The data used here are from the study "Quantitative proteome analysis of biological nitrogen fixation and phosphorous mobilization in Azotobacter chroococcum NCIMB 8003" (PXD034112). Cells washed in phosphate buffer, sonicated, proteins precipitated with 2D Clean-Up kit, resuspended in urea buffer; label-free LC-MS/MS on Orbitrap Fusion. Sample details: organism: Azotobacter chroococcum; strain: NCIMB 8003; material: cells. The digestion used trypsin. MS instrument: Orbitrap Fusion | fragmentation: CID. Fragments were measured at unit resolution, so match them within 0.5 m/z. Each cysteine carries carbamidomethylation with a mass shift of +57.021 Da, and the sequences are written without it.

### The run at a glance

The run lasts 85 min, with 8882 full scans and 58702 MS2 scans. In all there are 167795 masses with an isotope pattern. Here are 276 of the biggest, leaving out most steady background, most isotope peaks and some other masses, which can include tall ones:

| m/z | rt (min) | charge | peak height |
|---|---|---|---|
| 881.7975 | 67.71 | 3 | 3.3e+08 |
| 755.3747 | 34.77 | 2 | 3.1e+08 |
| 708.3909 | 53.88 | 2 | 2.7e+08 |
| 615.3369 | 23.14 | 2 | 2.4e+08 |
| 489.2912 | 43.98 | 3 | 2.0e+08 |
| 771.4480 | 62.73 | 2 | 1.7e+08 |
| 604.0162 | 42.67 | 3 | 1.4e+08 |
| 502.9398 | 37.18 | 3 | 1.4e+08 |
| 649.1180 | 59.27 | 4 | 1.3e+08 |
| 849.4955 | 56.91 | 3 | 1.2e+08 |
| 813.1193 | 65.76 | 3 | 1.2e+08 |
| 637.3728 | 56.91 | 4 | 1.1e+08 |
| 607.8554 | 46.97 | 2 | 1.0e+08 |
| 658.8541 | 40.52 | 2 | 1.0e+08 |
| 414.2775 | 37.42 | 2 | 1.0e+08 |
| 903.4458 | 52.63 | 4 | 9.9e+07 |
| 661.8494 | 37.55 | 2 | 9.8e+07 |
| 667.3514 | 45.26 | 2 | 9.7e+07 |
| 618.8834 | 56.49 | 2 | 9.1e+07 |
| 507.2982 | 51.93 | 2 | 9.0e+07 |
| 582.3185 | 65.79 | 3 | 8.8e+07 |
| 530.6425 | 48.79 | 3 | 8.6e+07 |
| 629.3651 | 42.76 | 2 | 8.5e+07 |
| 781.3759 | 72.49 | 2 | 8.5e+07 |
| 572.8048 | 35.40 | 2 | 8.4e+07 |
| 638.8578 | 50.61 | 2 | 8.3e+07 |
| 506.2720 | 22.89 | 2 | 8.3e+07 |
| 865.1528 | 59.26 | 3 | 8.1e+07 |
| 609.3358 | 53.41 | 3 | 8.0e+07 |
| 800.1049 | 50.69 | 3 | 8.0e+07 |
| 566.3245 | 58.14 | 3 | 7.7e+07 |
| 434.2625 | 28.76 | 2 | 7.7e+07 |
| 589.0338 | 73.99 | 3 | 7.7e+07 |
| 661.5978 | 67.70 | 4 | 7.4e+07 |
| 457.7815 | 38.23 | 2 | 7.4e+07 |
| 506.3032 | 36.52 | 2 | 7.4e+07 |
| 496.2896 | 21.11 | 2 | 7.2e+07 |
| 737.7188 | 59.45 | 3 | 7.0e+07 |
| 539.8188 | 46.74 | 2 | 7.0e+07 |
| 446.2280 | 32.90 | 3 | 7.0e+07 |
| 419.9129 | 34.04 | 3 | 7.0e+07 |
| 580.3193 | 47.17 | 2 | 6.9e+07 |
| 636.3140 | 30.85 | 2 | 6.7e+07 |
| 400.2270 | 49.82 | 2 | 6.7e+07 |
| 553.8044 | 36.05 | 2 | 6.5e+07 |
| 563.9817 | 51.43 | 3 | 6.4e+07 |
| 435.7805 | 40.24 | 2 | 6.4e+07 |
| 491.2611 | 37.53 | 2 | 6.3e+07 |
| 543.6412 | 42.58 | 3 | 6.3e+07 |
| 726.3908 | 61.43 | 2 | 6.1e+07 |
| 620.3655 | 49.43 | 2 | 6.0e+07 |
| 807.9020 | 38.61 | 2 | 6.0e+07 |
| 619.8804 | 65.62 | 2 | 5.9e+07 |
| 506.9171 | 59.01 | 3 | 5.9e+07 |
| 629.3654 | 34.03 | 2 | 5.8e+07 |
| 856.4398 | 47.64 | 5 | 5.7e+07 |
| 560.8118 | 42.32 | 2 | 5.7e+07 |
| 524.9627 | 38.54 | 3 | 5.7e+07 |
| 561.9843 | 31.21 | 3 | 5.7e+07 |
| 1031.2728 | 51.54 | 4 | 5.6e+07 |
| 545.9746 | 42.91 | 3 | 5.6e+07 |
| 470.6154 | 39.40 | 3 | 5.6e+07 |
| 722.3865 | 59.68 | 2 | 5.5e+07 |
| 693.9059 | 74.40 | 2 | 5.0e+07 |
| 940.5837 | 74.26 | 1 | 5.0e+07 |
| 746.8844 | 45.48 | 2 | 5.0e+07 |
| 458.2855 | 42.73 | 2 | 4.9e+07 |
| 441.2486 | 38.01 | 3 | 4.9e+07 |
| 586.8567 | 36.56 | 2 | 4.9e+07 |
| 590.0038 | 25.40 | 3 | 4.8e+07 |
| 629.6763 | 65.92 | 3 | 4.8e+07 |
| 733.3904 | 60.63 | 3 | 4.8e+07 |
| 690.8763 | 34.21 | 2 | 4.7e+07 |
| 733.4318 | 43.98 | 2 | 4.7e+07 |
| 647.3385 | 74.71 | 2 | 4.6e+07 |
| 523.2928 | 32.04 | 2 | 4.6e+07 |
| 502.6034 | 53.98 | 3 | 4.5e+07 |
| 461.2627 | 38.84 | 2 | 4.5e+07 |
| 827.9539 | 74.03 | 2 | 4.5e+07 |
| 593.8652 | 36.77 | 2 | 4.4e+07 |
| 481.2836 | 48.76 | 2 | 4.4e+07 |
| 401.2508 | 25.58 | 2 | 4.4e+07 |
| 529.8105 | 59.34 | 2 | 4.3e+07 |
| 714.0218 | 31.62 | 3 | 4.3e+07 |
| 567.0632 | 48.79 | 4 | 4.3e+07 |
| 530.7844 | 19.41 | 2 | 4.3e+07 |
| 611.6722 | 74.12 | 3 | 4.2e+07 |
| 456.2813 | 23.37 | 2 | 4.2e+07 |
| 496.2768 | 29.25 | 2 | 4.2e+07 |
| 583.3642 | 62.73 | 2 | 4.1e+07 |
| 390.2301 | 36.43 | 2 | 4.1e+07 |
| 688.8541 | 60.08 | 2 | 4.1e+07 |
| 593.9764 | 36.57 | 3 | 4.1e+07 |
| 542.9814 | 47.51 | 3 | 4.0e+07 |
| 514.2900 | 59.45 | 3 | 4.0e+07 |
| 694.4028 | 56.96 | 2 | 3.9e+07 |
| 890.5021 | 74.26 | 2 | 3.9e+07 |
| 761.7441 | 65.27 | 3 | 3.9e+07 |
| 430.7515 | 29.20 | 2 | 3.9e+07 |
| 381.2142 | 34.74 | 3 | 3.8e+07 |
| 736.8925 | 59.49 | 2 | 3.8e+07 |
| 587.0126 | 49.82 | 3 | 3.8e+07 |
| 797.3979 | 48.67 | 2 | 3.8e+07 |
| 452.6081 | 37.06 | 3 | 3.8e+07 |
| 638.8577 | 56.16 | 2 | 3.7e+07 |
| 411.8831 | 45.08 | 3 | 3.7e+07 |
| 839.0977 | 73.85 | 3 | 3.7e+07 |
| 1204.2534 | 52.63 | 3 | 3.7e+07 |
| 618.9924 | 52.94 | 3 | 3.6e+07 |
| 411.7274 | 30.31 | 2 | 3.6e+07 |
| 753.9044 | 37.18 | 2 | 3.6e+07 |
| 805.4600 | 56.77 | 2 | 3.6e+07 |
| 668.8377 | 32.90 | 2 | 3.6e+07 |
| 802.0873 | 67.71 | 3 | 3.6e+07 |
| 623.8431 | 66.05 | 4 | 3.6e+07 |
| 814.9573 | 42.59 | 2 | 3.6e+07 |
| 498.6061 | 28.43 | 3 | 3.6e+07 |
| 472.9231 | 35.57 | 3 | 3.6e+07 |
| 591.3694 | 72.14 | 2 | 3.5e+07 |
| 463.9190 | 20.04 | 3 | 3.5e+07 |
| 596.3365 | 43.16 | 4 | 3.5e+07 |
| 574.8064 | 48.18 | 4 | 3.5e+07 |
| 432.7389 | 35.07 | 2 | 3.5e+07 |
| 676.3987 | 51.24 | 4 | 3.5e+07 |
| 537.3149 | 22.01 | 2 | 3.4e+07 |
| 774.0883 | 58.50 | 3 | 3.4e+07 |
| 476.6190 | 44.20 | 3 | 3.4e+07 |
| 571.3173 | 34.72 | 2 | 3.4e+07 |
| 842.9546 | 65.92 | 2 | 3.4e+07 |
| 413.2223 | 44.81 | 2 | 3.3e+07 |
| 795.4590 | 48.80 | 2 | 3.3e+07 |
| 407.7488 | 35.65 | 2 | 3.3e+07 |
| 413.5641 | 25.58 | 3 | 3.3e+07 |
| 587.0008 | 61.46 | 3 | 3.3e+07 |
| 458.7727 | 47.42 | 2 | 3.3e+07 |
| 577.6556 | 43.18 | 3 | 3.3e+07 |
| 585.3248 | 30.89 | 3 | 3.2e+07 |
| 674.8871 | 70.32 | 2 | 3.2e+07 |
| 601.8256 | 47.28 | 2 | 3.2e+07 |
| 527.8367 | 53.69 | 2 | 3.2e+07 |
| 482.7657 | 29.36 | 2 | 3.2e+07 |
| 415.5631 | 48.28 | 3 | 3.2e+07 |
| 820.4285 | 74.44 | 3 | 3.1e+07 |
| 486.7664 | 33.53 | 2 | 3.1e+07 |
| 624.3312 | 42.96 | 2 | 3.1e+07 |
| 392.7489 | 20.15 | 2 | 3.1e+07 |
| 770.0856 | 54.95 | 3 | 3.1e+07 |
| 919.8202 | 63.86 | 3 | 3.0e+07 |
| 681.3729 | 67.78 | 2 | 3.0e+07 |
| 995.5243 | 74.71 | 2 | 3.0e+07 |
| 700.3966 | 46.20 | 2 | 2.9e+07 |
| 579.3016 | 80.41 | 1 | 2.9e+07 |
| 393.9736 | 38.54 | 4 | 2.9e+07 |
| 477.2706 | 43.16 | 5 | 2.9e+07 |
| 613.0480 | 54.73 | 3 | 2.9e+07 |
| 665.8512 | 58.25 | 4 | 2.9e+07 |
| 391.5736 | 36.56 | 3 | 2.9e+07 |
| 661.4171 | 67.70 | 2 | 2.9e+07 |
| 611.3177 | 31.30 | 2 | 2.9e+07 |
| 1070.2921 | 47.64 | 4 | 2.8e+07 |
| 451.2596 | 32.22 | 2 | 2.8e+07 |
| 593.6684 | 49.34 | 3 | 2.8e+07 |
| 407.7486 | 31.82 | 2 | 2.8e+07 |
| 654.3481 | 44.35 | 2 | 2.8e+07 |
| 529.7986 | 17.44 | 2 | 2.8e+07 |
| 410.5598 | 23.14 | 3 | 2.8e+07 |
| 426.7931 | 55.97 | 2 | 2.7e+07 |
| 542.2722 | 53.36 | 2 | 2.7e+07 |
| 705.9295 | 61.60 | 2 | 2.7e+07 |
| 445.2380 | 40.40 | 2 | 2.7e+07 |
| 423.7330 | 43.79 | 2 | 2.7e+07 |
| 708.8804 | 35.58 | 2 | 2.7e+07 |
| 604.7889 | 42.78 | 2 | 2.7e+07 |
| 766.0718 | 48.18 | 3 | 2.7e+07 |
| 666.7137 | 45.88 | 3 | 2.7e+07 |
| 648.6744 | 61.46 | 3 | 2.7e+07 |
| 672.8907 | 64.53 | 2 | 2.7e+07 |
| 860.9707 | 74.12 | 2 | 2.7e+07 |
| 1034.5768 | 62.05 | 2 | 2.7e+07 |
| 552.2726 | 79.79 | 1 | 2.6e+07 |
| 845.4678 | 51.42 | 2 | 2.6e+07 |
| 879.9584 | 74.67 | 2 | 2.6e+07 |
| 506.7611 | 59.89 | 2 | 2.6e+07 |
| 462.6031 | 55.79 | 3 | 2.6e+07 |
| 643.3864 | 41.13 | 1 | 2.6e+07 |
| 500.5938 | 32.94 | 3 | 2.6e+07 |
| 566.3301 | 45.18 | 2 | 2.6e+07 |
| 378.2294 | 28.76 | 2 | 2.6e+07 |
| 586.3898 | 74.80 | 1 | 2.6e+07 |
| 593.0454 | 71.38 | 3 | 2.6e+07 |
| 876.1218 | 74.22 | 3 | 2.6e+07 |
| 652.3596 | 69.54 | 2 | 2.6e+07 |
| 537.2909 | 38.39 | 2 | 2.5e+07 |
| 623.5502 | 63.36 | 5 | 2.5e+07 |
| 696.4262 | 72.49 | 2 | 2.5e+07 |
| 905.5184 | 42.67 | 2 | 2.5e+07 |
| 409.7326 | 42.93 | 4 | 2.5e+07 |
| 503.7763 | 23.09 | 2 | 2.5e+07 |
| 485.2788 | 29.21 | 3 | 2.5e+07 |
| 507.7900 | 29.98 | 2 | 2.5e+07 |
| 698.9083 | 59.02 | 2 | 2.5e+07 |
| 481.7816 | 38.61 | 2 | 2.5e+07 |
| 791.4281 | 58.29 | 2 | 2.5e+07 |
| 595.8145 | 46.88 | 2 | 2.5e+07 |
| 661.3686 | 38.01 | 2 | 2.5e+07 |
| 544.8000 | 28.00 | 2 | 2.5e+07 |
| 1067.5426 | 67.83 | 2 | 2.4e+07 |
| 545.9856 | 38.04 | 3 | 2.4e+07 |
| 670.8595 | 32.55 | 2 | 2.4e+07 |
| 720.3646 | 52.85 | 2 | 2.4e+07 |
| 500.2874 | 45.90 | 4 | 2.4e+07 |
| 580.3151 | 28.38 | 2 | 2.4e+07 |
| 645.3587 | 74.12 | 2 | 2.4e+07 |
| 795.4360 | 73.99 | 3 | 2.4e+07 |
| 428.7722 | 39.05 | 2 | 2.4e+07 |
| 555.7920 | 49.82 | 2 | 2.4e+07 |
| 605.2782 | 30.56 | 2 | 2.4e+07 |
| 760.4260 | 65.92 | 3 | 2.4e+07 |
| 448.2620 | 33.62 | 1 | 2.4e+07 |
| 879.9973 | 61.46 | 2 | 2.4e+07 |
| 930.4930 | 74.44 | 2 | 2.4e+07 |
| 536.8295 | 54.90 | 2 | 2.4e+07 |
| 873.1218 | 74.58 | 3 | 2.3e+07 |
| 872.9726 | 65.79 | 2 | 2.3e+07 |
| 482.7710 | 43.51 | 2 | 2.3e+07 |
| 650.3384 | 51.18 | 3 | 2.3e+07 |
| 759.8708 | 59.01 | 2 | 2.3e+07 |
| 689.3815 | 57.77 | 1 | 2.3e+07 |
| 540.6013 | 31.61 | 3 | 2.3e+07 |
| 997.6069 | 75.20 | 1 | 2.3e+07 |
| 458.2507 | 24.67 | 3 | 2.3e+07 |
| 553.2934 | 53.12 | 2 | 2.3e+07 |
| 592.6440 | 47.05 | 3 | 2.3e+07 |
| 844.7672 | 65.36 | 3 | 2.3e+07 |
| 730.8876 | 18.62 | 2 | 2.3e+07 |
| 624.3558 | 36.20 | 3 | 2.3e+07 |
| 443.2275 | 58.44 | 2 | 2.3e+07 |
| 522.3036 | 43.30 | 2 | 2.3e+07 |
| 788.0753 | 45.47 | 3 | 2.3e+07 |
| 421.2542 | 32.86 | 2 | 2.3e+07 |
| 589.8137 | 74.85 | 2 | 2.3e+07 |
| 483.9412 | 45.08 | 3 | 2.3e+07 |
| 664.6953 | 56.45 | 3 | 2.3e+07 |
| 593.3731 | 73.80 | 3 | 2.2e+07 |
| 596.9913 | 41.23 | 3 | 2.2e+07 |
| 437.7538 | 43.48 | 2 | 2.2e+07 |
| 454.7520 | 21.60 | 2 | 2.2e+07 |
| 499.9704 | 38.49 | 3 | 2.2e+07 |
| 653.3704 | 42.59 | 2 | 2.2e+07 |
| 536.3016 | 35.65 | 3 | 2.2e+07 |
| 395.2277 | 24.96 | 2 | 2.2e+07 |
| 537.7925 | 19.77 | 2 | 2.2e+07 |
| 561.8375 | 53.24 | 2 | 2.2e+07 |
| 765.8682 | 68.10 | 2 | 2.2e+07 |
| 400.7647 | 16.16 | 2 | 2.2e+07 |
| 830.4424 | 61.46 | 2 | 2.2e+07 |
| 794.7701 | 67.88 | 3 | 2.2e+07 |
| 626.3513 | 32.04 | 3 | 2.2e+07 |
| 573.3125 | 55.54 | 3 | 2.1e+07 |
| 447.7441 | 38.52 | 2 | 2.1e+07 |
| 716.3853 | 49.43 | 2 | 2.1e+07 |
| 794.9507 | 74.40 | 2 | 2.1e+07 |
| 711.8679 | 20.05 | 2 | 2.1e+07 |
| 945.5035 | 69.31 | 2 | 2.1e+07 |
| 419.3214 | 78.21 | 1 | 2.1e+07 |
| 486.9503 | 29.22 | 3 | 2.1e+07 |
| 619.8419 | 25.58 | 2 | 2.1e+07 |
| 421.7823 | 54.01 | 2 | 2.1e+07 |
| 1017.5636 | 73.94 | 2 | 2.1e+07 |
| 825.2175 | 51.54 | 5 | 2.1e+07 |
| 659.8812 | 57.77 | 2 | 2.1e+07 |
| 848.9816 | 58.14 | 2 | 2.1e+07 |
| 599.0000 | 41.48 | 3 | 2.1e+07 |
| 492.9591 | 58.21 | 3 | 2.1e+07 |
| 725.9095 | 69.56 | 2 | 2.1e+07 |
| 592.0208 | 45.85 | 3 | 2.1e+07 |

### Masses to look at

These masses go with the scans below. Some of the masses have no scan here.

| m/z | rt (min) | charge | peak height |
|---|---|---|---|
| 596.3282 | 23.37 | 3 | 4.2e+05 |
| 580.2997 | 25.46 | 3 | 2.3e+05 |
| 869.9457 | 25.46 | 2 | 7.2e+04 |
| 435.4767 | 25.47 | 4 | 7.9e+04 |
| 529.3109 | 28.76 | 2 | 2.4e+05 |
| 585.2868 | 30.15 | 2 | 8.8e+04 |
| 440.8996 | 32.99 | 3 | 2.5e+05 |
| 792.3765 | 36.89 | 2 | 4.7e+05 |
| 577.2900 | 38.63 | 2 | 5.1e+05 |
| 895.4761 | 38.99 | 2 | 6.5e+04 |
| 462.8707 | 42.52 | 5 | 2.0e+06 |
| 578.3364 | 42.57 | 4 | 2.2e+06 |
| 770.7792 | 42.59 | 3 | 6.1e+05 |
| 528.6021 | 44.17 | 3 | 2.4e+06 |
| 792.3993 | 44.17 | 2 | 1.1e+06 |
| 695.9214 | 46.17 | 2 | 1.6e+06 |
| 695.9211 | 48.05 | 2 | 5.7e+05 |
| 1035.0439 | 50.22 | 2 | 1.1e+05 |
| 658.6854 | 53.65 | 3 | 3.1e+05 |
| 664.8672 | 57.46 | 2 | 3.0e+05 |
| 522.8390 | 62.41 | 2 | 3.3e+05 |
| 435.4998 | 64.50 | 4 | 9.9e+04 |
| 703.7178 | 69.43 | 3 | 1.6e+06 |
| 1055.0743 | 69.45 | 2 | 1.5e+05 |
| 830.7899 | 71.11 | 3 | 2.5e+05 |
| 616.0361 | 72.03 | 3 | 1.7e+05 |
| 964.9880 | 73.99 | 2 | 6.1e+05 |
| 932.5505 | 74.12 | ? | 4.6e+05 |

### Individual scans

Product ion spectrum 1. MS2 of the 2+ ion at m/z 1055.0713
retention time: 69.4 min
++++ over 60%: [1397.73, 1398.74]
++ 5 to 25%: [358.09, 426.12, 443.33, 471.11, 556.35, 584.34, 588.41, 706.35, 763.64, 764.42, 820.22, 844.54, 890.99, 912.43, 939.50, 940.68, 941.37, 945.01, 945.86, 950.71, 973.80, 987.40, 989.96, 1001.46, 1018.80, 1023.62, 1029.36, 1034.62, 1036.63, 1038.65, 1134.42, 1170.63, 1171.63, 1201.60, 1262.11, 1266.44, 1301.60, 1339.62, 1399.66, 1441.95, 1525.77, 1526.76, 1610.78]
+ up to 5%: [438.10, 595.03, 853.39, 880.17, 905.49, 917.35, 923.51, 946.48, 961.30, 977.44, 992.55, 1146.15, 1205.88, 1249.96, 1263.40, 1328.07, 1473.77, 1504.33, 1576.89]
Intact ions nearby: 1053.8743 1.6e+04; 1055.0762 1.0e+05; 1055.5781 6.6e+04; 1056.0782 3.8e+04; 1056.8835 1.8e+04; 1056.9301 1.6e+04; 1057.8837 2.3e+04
Call: IDELIKPVFDAYTAETGVK (secure)
Peak assignments:
b3+	358.09
a4+	443.33
b4+	471.11
a5+	556.35
b5+	584.34
y14++	763.64
y9+	939.50
y10-H2O+	1036.63
b9-NH3+	1038.65
b10+	1170.63
b10+ iso1	1171.63
y11+	1201.60
y13+	1397.73
y14+	1525.77
y14+ iso1	1526.76
b14+	1576.89

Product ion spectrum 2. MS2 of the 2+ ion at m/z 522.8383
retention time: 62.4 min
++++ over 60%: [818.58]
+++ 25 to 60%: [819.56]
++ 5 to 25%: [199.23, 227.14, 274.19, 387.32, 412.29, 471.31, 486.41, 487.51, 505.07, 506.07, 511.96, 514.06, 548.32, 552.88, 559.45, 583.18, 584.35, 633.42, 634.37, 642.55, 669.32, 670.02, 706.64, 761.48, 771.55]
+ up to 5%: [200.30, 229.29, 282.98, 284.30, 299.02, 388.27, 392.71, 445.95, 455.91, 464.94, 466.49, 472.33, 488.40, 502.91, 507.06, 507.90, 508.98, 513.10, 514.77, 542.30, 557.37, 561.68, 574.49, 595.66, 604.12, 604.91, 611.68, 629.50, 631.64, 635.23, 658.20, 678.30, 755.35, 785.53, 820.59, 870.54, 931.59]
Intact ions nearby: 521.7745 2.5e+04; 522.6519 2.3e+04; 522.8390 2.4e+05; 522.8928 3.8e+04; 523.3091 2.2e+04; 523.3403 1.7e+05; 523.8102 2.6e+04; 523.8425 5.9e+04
Call: LIGQFVLVR (secure)
Peak assignments:
a2+	199.23
b2+	227.14
y2+	274.19
b3+	284.30
y3+	387.32
y3+ iso1	388.27
b4+	412.29
y4+	486.41
y4+ iso1	487.51
precursor-H2O++	514.06
b5-NH3+	542.30
b5+	559.45
y5+	633.42
y5+ iso1	634.37
y6+	761.48
b7+	771.55
y7+	818.58
y7+ iso1	819.56
b8+	870.54
y8+	931.59

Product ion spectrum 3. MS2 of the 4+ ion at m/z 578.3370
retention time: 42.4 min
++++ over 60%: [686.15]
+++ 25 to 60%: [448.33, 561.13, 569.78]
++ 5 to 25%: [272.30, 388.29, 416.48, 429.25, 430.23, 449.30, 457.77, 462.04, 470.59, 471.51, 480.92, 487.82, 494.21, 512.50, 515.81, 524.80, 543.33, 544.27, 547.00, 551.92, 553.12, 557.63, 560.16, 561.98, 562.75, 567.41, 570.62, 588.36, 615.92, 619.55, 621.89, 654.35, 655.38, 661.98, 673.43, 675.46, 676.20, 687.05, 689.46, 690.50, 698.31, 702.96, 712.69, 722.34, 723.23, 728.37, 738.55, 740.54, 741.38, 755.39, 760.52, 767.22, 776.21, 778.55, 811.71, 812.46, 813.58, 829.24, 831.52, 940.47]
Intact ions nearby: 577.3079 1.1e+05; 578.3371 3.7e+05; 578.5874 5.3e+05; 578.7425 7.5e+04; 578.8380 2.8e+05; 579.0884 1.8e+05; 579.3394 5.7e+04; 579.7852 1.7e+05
Call: TGRNPQTGKPISIEAAKIPGFK (secure)
Peak assignments:
y8++	416.48
b4+	429.25
y4+	448.33
y4+ iso1	449.30
y9++	480.92
y5-H2O+	543.33
b12++	619.55
b6+	654.35
b6+ iso1	655.38
b13++	676.20
y13++	686.15
y6+	689.46
y6+ iso1	690.50
b14++	740.54
b7+	755.39
y7+	760.52
b15++	776.21
y15++	778.55
b16++	811.71
y16++	829.24
y8+	831.52
b9+	940.47

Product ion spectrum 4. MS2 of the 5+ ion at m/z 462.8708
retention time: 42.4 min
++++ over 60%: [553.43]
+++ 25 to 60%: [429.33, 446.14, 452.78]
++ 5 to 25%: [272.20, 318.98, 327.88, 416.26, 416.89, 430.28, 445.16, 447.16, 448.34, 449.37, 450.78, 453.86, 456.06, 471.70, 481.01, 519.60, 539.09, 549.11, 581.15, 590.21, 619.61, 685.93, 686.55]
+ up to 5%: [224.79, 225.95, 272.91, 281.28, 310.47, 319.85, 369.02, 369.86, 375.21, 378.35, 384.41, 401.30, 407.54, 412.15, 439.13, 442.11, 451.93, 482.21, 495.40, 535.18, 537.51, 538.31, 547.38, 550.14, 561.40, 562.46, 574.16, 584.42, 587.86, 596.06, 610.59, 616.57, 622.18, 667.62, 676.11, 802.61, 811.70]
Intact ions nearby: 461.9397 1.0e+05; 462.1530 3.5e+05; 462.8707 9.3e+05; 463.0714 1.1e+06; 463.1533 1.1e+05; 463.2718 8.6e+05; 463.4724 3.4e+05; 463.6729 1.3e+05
Same neutral mass as scan 3, in a different charge state and at about the same time. The peaks in common include that scan's b4+, y4+ and y9++.
Call: TGRNPQTGKPISIEAAKIPGFK (secure)
Peak assignments:
b6++	327.88
b4+	429.33
y4+	448.34
y4+ iso1	449.37
y9++	481.01
y15+++ or b10++	519.60
y16+++	553.43
y5+	561.40
y11++	581.15

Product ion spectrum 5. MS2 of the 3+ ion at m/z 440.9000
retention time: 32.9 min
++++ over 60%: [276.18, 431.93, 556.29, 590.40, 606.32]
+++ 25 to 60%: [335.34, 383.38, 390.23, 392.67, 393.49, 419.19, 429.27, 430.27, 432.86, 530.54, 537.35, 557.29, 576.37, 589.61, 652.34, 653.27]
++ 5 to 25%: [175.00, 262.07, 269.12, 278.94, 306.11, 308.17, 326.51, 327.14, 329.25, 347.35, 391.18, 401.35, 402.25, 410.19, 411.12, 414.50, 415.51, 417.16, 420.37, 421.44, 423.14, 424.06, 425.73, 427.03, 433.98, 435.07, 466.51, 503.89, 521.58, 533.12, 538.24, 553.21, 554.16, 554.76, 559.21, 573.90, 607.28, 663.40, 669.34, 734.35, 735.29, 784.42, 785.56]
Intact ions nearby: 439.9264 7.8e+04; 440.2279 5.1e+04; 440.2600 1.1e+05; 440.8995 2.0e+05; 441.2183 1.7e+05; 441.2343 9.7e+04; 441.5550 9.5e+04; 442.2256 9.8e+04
Call: RAAAGELDFQSR (probable)
Peak assignments:
y1+	175.00
y2+	262.07
b6++	278.94
b7++	335.34
y6++	383.38
y3+	390.23
y3+ iso1	391.18
b8++	392.67
b5-NH3+	410.19
b9++	466.51
b10++	530.54
y4+	537.35
b6+	556.29
b11++ or y11-H2O++	573.90
y5+	652.34
b7+	669.34
b8+	784.42

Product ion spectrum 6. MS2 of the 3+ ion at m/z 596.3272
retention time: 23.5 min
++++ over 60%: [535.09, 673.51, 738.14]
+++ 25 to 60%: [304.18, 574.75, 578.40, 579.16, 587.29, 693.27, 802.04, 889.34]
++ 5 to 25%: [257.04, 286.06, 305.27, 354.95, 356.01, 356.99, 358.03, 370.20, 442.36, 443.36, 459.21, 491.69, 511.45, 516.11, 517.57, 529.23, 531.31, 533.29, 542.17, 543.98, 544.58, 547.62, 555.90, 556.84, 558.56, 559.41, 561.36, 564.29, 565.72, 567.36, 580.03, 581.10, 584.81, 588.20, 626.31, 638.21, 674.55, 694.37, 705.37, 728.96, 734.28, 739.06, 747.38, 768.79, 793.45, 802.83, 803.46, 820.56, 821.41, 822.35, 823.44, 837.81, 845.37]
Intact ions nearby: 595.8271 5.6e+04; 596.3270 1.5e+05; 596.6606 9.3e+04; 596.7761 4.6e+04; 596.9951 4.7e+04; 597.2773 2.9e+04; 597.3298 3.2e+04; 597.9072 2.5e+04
Call: LAKEALQRGDTQTAER (secure)
Peak assignments:
y2-H2O+	286.06
y2+	304.18
b4+	442.36
y4-NH3+	459.21
y9++	517.57
y14+++	535.09
b10++	542.17
b6+	626.31
y11++	638.21
y12++	673.51
y6+	705.37
y13++	738.14
y14++	802.04
y7-NH3+	803.46
y7+	820.56
y15++	837.81

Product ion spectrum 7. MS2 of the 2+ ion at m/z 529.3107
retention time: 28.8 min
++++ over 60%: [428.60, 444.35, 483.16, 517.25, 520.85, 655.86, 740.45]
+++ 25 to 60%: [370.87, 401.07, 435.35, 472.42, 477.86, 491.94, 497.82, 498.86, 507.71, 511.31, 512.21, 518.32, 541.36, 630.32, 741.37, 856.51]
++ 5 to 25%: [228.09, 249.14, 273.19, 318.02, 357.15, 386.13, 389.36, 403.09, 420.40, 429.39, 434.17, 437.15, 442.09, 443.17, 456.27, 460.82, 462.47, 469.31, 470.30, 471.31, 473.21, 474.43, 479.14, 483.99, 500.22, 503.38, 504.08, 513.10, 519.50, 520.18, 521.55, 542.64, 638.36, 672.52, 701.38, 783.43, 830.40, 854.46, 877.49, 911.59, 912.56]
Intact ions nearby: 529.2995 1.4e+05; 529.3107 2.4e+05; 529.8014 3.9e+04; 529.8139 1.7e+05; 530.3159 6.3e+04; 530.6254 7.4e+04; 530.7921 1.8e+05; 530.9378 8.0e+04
Call: VEQALKDVR (outside chance); DKIALAAREA (outside chance)
Another sequence also explains some of the peaks.
Peak assignments for the first candidate:
b3+	357.15
y3+	389.36
y4+	517.25
y4+ iso1	518.32
precursor-H2O++	520.18
b5+	541.36
y5+	630.32
y6+	701.38

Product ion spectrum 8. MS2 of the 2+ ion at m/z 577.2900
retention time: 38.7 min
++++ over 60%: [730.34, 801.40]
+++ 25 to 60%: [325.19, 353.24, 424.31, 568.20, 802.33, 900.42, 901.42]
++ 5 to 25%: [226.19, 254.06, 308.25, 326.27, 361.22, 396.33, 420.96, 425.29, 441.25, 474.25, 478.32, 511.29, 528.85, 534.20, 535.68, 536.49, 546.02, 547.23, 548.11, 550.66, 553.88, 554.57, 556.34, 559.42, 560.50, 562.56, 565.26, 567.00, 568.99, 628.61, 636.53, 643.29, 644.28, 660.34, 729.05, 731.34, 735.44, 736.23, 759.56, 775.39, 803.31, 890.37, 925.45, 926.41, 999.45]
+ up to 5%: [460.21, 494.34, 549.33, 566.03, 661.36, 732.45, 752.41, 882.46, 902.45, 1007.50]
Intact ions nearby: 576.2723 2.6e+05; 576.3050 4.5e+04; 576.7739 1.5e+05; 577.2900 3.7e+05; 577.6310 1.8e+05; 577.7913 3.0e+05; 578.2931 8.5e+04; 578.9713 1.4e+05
Call: GPVVASSDYMK (secure)
Peak assignments:
a3+	226.19
b3+	254.06
a4+	325.19
b4+	353.24
a5+	396.33
b5+	424.31
b5+ iso1	425.29
y3+	441.25
b6+	511.29
y4+	556.34
precursor-H2O++	568.20
y5+	643.29
y5+ iso1	644.28
y6+	730.34
y6+ iso1	731.34
y7+	801.40
y7+ iso1	802.33
y8-H2O+	882.46
y8+	900.42
y8+ iso1	901.42
y9+	999.45
b10+	1007.50

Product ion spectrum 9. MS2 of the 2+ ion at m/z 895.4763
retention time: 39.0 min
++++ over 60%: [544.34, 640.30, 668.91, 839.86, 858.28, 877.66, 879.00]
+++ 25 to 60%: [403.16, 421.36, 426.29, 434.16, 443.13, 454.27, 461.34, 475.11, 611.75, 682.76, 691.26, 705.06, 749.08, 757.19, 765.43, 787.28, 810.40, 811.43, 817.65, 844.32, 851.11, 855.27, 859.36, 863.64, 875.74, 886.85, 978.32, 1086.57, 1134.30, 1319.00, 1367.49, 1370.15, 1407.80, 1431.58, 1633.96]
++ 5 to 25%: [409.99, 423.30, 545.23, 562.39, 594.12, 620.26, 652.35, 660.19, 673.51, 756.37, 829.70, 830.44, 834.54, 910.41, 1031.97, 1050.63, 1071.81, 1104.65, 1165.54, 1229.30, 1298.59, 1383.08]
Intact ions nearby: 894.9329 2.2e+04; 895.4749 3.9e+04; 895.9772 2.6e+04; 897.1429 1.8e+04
Call: GVILAGGPESVHEANSPR (secure)
Peak assignments:
a5+	426.29
b5+	454.27
y5+	544.34
y5+ iso1	545.23
y11++	611.75
y12++	640.30
y13++	668.91
y6+	673.51
y7+	810.40
y16++	817.65
precursor-H2O++	886.85
y14+	1407.80
b15+	1431.58
y16+	1633.96

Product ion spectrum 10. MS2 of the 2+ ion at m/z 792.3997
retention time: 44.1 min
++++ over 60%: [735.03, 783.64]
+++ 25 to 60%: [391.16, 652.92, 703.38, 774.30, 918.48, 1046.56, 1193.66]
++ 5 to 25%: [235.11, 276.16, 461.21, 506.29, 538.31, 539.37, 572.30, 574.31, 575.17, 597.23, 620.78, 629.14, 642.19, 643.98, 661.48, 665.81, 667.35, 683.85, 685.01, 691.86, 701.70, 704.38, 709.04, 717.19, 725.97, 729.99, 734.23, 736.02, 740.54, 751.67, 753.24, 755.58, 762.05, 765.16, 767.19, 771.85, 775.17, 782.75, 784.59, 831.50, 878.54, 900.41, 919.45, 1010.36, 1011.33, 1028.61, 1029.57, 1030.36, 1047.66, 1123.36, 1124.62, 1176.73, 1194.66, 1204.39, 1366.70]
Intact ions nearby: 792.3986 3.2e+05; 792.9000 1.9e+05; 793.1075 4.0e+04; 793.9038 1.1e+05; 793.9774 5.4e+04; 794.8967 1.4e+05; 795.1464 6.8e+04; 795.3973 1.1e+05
Call: DFQFQSKELNEAK (secure)
Peak assignments:
a2+	235.11
b3+	391.16
y4+	461.21
b4+	538.31
b4+ iso1	539.37
y5+	574.31
y10++	597.23
y11++	661.48
b11++	683.85
y6+	703.38
y6+ iso1	704.38
y12-H2O++	725.97
y12++	735.03
b6+	753.24
precursor-H2O++	783.64
y7+	831.50
y8-H2O+	900.41
y8+	918.48
y8+ iso1	919.45
b8+	1010.36
b8+ iso1	1011.33
y9-H2O+	1028.61
y9-NH3+	1029.57
y9+	1046.56
y9+ iso1	1047.66
y10+	1193.66
y10+ iso1	1194.66
b11+	1366.70

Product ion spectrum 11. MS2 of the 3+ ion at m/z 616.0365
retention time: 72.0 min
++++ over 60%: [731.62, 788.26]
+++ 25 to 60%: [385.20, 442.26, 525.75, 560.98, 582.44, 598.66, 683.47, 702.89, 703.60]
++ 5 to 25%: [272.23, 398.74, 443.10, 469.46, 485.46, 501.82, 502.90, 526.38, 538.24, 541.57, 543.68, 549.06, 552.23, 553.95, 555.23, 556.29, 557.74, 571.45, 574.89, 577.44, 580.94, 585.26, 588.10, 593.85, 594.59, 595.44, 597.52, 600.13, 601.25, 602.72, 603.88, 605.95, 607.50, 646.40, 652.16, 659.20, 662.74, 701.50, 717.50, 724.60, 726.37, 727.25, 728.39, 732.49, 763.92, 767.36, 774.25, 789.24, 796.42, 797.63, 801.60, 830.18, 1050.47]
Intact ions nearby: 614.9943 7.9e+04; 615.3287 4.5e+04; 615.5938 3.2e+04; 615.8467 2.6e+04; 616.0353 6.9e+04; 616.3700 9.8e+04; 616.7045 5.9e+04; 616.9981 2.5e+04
Call: HALYIQPGGLLAGIGLPR (secure)
Peak assignments:
y2+	272.23
y3+	385.20
y8++	398.74
y4+	442.26
y4+ iso1	443.10
b9++	469.46
b4+	485.46
b10++	525.75
y5+	555.23
y5+ iso1	556.29
y12++	560.98
b11++	582.44
b13++	646.40
y7+	683.47
b14++	702.89
b6+	726.37
b6+ iso1	727.25
b15++	731.62
b16++	788.26
y8+	796.42
b10+	1050.47

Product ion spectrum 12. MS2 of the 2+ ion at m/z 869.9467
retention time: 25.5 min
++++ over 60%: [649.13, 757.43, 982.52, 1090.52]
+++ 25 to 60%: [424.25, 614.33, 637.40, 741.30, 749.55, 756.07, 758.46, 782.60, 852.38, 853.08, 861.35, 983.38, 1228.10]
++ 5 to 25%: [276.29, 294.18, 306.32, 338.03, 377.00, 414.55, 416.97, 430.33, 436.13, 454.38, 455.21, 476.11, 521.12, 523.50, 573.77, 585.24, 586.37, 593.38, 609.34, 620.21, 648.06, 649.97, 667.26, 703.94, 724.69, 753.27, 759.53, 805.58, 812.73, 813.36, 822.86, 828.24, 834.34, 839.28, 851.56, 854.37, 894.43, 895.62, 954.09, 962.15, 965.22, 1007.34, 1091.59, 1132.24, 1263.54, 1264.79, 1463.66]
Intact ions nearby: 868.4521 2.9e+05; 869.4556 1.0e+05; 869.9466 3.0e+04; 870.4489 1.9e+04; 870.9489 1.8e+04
Call: GGQGPDHPVHPAIAETR (secure)
Peak assignments:
y2+	276.29
y4+	476.11
y11++	614.33
b7+	649.13
b7+ iso1	649.97
y7+	757.43
y7+ iso1	758.46
b9-NH3+	828.24
precursor-H2O++	861.35
y8+	894.43
b10+	982.52
b10+ iso1	983.38
y10+	1090.52
y10+ iso1	1091.59
b13+	1263.54
b15+	1463.66

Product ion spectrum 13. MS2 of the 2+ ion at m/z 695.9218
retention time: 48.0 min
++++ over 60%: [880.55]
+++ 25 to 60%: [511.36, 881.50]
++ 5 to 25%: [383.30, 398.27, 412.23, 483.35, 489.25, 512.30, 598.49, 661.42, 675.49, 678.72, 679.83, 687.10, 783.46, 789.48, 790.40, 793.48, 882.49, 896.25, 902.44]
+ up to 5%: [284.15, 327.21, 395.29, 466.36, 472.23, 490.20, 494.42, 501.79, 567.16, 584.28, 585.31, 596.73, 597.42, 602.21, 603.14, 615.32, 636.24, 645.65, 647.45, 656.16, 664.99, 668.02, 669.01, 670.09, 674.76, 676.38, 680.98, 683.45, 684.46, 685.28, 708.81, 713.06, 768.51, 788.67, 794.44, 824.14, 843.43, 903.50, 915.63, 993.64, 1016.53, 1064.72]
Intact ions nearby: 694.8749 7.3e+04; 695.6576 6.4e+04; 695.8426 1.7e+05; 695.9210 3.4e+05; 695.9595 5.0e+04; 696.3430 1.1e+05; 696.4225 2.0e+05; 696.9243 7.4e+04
Call: VVQALPGQPIAAAR (favoured); VVQALPGQPLAAAR (outside chance)
I/L variants: identical fragment masses.
Peak assignments for the first candidate:
b3+	327.21
b4+	398.27
b5-NH3+	494.42
b5+	511.36
b5+ iso1	512.30
y6+	598.49
b7-H2O+	647.45
precursor-H2O++	687.10
y8+	783.46
b8+	793.48
b8+ iso1	794.44
y9+	880.55
y9+ iso1	881.50
y10+	993.64
y11+	1064.72

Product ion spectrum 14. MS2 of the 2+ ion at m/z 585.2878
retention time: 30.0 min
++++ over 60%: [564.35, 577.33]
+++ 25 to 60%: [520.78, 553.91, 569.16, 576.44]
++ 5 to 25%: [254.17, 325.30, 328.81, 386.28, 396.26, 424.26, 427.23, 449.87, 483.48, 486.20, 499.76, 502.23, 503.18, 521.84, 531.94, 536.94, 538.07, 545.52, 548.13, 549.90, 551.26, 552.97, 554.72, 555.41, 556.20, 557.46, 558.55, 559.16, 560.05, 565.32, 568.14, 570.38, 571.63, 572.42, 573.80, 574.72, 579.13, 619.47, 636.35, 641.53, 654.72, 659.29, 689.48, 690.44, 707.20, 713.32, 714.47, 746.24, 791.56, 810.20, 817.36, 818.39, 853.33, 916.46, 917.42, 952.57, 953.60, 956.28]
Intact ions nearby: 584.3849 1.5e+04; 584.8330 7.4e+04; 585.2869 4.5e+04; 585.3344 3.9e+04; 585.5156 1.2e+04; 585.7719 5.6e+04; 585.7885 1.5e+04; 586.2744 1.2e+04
Against scan 8, this peptide measures about 16.00 Da heavier. Recurring here: that scan's b3+ and b5+. Shifted by that mass: scan 8's y5+ to 659.29, y6+ to 746.24, y7+ to 817.36, y8+ to 916.46.
Call: GPVVASSDYM[+15.9949]K (secure)
Peak assignments:
b3+	254.17
a4+	325.30
b5+	424.26
precursor-H2O++	576.44
y5+	659.29
b8+	713.32
y6+	746.24
y7+	817.36
y8+	916.46
y8+ iso1	917.42

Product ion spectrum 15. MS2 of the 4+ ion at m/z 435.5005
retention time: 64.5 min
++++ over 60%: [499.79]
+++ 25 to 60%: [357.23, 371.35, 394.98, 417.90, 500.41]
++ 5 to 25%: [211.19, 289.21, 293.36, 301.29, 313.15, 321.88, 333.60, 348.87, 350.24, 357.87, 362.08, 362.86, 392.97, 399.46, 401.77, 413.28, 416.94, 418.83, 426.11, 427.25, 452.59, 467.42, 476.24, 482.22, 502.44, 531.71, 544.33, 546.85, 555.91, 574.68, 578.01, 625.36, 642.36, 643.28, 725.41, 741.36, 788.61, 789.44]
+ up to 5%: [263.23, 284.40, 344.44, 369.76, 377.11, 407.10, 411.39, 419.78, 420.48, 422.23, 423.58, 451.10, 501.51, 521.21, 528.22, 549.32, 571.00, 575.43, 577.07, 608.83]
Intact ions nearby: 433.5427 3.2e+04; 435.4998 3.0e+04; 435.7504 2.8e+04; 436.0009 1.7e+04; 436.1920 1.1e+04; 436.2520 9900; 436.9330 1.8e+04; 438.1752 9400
Call: QRNWGVPIPFFLHK (secure)
Peak assignments:
b5++	321.88
y8+++	333.60
a3+ or b6++	371.35
y6++	394.98
b8-H2O++	467.42
y8++	499.79
y4+	544.33
y10++	578.01
b5-NH3+	625.36
b5+	642.36
b5+ iso1	643.28
b6+	741.36
y6+	788.61
y6+ iso1	789.44

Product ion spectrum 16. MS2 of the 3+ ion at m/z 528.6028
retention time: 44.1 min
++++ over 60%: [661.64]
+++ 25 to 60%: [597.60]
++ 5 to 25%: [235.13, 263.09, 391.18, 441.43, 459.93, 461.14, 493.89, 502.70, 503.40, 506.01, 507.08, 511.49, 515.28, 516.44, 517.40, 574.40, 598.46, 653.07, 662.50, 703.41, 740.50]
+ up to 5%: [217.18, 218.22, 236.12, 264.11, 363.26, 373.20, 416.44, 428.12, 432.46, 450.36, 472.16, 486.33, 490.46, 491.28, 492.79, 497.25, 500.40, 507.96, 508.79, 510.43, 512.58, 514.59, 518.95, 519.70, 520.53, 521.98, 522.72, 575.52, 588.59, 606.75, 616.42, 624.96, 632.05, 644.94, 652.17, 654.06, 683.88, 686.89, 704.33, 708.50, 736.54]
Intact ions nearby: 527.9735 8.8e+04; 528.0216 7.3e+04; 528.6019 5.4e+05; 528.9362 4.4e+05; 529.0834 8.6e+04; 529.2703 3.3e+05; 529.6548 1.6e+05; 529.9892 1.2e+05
The same neutral mass as scan 10, in a different charge state and at about the same time. The peaks in common include that scan's b3+, b11++, y5+, y6+, y10++ and y11++.
Call: DFQFQSKELNEAK (secure)
Peak assignments:
a2+	235.13
b2+	263.09
b3-H2O+	373.20
b3+	391.18
b7++ or y11+++	441.43
y8++	459.93
b8++	506.01
y5+	574.40
y10++	597.60
y11++	661.64
b11++	683.88
y6+	703.41
y6+ iso1	704.33

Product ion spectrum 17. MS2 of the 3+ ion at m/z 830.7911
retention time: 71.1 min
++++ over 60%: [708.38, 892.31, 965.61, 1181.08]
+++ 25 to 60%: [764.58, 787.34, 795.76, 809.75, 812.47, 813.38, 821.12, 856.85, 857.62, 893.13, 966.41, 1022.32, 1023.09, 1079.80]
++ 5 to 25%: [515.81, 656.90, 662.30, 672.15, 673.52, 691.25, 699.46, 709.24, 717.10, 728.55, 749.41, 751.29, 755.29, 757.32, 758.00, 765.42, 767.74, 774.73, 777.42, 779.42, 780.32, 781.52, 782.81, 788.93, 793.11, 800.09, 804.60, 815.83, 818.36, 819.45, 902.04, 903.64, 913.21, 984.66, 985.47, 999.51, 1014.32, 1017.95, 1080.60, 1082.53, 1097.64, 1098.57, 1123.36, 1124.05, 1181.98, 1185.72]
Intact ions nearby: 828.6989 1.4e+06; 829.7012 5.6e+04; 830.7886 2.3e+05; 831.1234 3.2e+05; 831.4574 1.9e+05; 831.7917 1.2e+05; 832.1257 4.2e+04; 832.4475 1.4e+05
Call: GGNVEATKVGALSKSQLAAFLDSNI (secure)
Peak assignments:
b14++	656.90
y6+	708.38
y6+ iso1	709.24
b8+	757.32
b16++	764.58
y7+	779.42
b24+++	787.34
b17++	821.12
b18++	856.85
b19++	892.31
b20++	965.61
b11+	984.66
b21++	1022.32
b22++	1079.80
b12+	1097.64
b12+ iso1	1098.57

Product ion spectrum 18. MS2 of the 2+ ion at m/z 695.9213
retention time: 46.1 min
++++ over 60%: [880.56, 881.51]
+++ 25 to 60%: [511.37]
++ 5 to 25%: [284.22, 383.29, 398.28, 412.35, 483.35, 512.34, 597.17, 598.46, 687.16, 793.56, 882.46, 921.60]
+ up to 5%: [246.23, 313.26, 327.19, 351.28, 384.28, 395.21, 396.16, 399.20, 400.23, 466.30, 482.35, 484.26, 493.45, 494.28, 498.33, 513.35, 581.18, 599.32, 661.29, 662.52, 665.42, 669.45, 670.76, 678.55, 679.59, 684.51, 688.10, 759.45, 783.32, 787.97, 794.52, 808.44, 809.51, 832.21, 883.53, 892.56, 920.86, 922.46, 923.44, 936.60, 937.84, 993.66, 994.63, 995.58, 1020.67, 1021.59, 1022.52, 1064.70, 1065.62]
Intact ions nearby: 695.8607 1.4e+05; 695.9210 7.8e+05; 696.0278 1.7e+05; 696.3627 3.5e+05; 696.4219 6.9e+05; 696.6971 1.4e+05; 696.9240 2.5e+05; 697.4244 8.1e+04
Call: VVQALPGQPIAAAR (favoured); VVQALPGQPLAAAR (outside chance)
I/L variants: identical fragment masses.
Peak assignments for the first candidate:
y2+	246.23
b3+	327.19
b4+	398.28
b4+ iso1	399.20
a5+ or y5-H2O+	483.35
b5-H2O+	493.45
b5-NH3+	494.28
b5+	511.37
b5+ iso1	512.34
y6+	598.46
y6+ iso1	599.32
b7+	665.42
precursor-H2O++	687.16
b8+	793.56
b8+ iso1	794.52
y9+	880.56
y9+ iso1	881.51
y10+	993.66
y10+ iso1	994.63
y11+	1064.70

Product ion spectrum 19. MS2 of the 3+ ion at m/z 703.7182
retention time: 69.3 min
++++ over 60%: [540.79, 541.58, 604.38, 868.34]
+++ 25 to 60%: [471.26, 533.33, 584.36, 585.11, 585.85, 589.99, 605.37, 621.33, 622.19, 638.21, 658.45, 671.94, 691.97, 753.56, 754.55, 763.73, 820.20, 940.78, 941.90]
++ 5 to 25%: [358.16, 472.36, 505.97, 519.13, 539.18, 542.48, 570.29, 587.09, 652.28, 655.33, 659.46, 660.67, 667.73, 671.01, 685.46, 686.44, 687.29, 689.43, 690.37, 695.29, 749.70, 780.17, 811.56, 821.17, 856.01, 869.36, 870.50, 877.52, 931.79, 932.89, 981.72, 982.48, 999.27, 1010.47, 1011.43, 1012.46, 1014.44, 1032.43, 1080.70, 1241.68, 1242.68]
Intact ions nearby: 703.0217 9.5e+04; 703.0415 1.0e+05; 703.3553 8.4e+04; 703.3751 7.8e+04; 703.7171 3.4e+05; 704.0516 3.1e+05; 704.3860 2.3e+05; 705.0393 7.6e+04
Same neutral mass as scan 1, in a different charge state and at about the same time. The peaks in common include scan 1's b3+, b4+, b5+ and y14++.
Call: IDELIKPVFDAYTAETGVK (secure)
Peak assignments:
b3+	358.16
b4+	471.26
y5+	533.33
b5+	584.36
b10++	585.85
y6+	604.38
y6+ iso1	605.37
b11++	621.33
b13++	753.56
y14++	763.73
y15++	820.20
y8+	868.34
y8+ iso1	869.36
b11+	1241.68
b11+ iso1	1242.68

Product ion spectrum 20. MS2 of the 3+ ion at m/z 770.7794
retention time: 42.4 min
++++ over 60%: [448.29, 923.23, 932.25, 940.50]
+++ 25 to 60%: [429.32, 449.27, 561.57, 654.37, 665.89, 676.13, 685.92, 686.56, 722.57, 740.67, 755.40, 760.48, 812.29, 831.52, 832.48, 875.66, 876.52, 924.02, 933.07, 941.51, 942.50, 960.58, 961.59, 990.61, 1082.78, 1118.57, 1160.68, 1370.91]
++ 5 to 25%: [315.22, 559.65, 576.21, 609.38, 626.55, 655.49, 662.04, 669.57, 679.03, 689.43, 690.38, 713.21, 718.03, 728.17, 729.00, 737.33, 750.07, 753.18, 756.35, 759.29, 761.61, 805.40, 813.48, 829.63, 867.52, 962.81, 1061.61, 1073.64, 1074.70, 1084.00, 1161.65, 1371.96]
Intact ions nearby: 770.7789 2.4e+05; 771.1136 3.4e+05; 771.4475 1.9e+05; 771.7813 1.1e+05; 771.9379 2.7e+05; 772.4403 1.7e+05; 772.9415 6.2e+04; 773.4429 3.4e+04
The same neutral mass as scan 3, in a different charge state and at about the same time. The peaks in common include that scan's b9+, b13++, b14++, y4+, y6+, y7+, y8+ and y13++.
Call: TGRNPQTGKPISIEAAKIPGFK (secure)
Peak assignments:
b3+	315.22
b4+	429.32
y4+	448.29
y4+ iso1	449.27
b11++	576.21
b6+	654.37
b6+ iso1	655.49
b13++	676.13
y13++	685.92
y6+	689.43
b7-H2O+ or y21+++	737.33
b14++	740.67
y14++	750.07
b7+	755.40
y7+	760.48
y7+ iso1	761.61
b8+	812.29
y8+	831.52
y8+ iso1	832.48
b17++	875.66
b18-H2O++	923.23
b18++	932.25
b9+	940.50
b9+ iso1	941.51
y9+	960.58
y9+ iso1	961.59
y10+	1073.64
b21++	1082.78
y11+	1160.68
y11+ iso1	1161.65
y13+	1370.91
y13+ iso1	1371.96

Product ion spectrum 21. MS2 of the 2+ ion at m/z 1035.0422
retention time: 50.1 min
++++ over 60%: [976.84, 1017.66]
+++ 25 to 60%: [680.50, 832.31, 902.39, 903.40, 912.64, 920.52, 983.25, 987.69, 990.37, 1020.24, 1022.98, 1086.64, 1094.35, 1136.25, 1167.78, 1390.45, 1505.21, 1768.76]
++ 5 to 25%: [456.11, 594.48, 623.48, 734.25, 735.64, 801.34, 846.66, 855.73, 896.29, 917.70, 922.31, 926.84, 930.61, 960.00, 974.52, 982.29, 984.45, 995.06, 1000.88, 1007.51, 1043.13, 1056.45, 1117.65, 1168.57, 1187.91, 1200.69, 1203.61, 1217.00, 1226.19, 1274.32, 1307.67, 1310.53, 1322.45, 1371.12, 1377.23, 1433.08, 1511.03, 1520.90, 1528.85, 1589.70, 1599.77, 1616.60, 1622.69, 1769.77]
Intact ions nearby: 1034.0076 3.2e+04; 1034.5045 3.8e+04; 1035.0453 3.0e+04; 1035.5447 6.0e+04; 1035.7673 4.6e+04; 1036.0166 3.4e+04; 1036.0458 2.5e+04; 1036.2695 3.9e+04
Call: LAQTEQQLAALQQSEEPGK (uncertain)
Peak assignments:
y8+	902.39
b8+	912.64
y10+	1086.64
b11+	1167.78
b15-NH3+	1622.69
b16+	1768.76
b16+ iso1	1769.77

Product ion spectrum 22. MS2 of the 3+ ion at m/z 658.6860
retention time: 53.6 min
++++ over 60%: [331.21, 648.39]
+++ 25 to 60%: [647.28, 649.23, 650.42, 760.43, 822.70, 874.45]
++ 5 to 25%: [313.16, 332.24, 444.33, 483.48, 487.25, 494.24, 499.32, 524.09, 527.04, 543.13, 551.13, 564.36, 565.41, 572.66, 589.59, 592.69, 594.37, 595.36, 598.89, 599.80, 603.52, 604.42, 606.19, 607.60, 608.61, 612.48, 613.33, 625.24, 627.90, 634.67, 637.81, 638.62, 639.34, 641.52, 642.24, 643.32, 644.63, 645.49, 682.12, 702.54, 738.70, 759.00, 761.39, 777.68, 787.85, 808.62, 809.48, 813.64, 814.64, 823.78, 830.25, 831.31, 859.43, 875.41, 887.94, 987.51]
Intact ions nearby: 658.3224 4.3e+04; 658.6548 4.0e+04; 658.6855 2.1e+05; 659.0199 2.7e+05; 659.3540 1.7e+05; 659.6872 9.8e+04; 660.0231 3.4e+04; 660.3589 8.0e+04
Call: EGKLALGGTCLNVGCIPSK (secure)
Peak assignments:
y3-H2O+	313.16
y3+	331.21
y4+	444.33
y9++ or b10++	494.24
b5+	499.32
b6-H2O+	594.37
b6+	612.48
y6-H2O+	643.32
b13-H2O++	648.39
y13++	682.12
y7+	760.43
y7+ iso1	761.39
b16++	822.70
y8+	874.45
y9+ or b10+	987.51

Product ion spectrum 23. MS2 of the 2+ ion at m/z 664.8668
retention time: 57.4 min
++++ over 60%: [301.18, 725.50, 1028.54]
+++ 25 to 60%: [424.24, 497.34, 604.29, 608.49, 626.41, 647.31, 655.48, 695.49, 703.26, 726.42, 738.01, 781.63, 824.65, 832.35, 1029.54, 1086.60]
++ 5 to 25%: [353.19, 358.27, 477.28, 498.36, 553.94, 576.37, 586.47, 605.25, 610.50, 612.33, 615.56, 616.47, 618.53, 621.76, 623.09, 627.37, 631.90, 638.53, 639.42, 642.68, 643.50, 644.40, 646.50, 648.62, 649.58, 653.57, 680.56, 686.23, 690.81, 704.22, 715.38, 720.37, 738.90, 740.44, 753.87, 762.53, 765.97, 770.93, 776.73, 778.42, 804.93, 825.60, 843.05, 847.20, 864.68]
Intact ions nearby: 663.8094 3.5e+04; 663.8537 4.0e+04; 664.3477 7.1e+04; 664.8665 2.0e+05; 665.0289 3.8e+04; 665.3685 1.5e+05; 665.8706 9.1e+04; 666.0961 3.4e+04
Call: LEDFVVEPVPGK (secure)
Peak assignments:
y3+	301.18
b3+	358.27
a4+	477.28
y5+	497.34
y5+ iso1	498.36
a5+	576.37
b5+	604.29
y11++	608.49
y6+	626.41
y6+ iso1	627.37
b6+	703.26
b6+ iso1	704.22
y7+	725.50
y7+ iso1	726.42
y8+	824.65
y8+ iso1	825.60
b7+	832.35
b9+	1028.54
b9+ iso1	1029.54
y10+	1086.60

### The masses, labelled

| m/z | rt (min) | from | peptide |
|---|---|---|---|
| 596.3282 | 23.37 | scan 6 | LAKEALQRGDTQTAER |
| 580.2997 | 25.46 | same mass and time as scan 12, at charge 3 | GGQGPDHPVHPAIAETR |
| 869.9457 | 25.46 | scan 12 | GGQGPDHPVHPAIAETR |
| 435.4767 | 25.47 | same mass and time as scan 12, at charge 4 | GGQGPDHPVHPAIAETR |
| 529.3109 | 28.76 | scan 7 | VEQALKDVR (only a guess) |
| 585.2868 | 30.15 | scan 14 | GPVVASSDYM[+15.9949]K |
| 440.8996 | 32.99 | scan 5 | RAAAGELDFQSR |
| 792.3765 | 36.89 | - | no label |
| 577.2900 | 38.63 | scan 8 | GPVVASSDYMK |
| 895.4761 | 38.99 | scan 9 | GVILAGGPESVHEANSPR |
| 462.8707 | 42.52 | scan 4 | TGRNPQTGKPISIEAAKIPGFK |
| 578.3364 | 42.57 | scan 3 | TGRNPQTGKPISIEAAKIPGFK |
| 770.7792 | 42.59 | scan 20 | TGRNPQTGKPISIEAAKIPGFK |
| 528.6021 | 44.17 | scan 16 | DFQFQSKELNEAK |
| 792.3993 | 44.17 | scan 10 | DFQFQSKELNEAK |
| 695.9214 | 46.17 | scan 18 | VVQALPGQPIAAAR (I or L uncertain) |
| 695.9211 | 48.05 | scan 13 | VVQALPGQPIAAAR (I or L uncertain) |
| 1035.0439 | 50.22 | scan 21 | LAQTEQQLAALQQSEEPGK (only a guess) |
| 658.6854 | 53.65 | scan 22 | EGKLALGGTCLNVGCIPSK |
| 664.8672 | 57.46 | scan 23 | LEDFVVEPVPGK |
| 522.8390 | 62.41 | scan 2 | LIGQFVLVR |
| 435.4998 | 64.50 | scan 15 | QRNWGVPIPFFLHK |
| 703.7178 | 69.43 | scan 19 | IDELIKPVFDAYTAETGVK |
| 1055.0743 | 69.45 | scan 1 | IDELIKPVFDAYTAETGVK |
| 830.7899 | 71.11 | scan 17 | GGNVEATKVGALSKSQLAAFLDSNI |
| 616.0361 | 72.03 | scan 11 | HALYIQPGGLLAGIGLPR |
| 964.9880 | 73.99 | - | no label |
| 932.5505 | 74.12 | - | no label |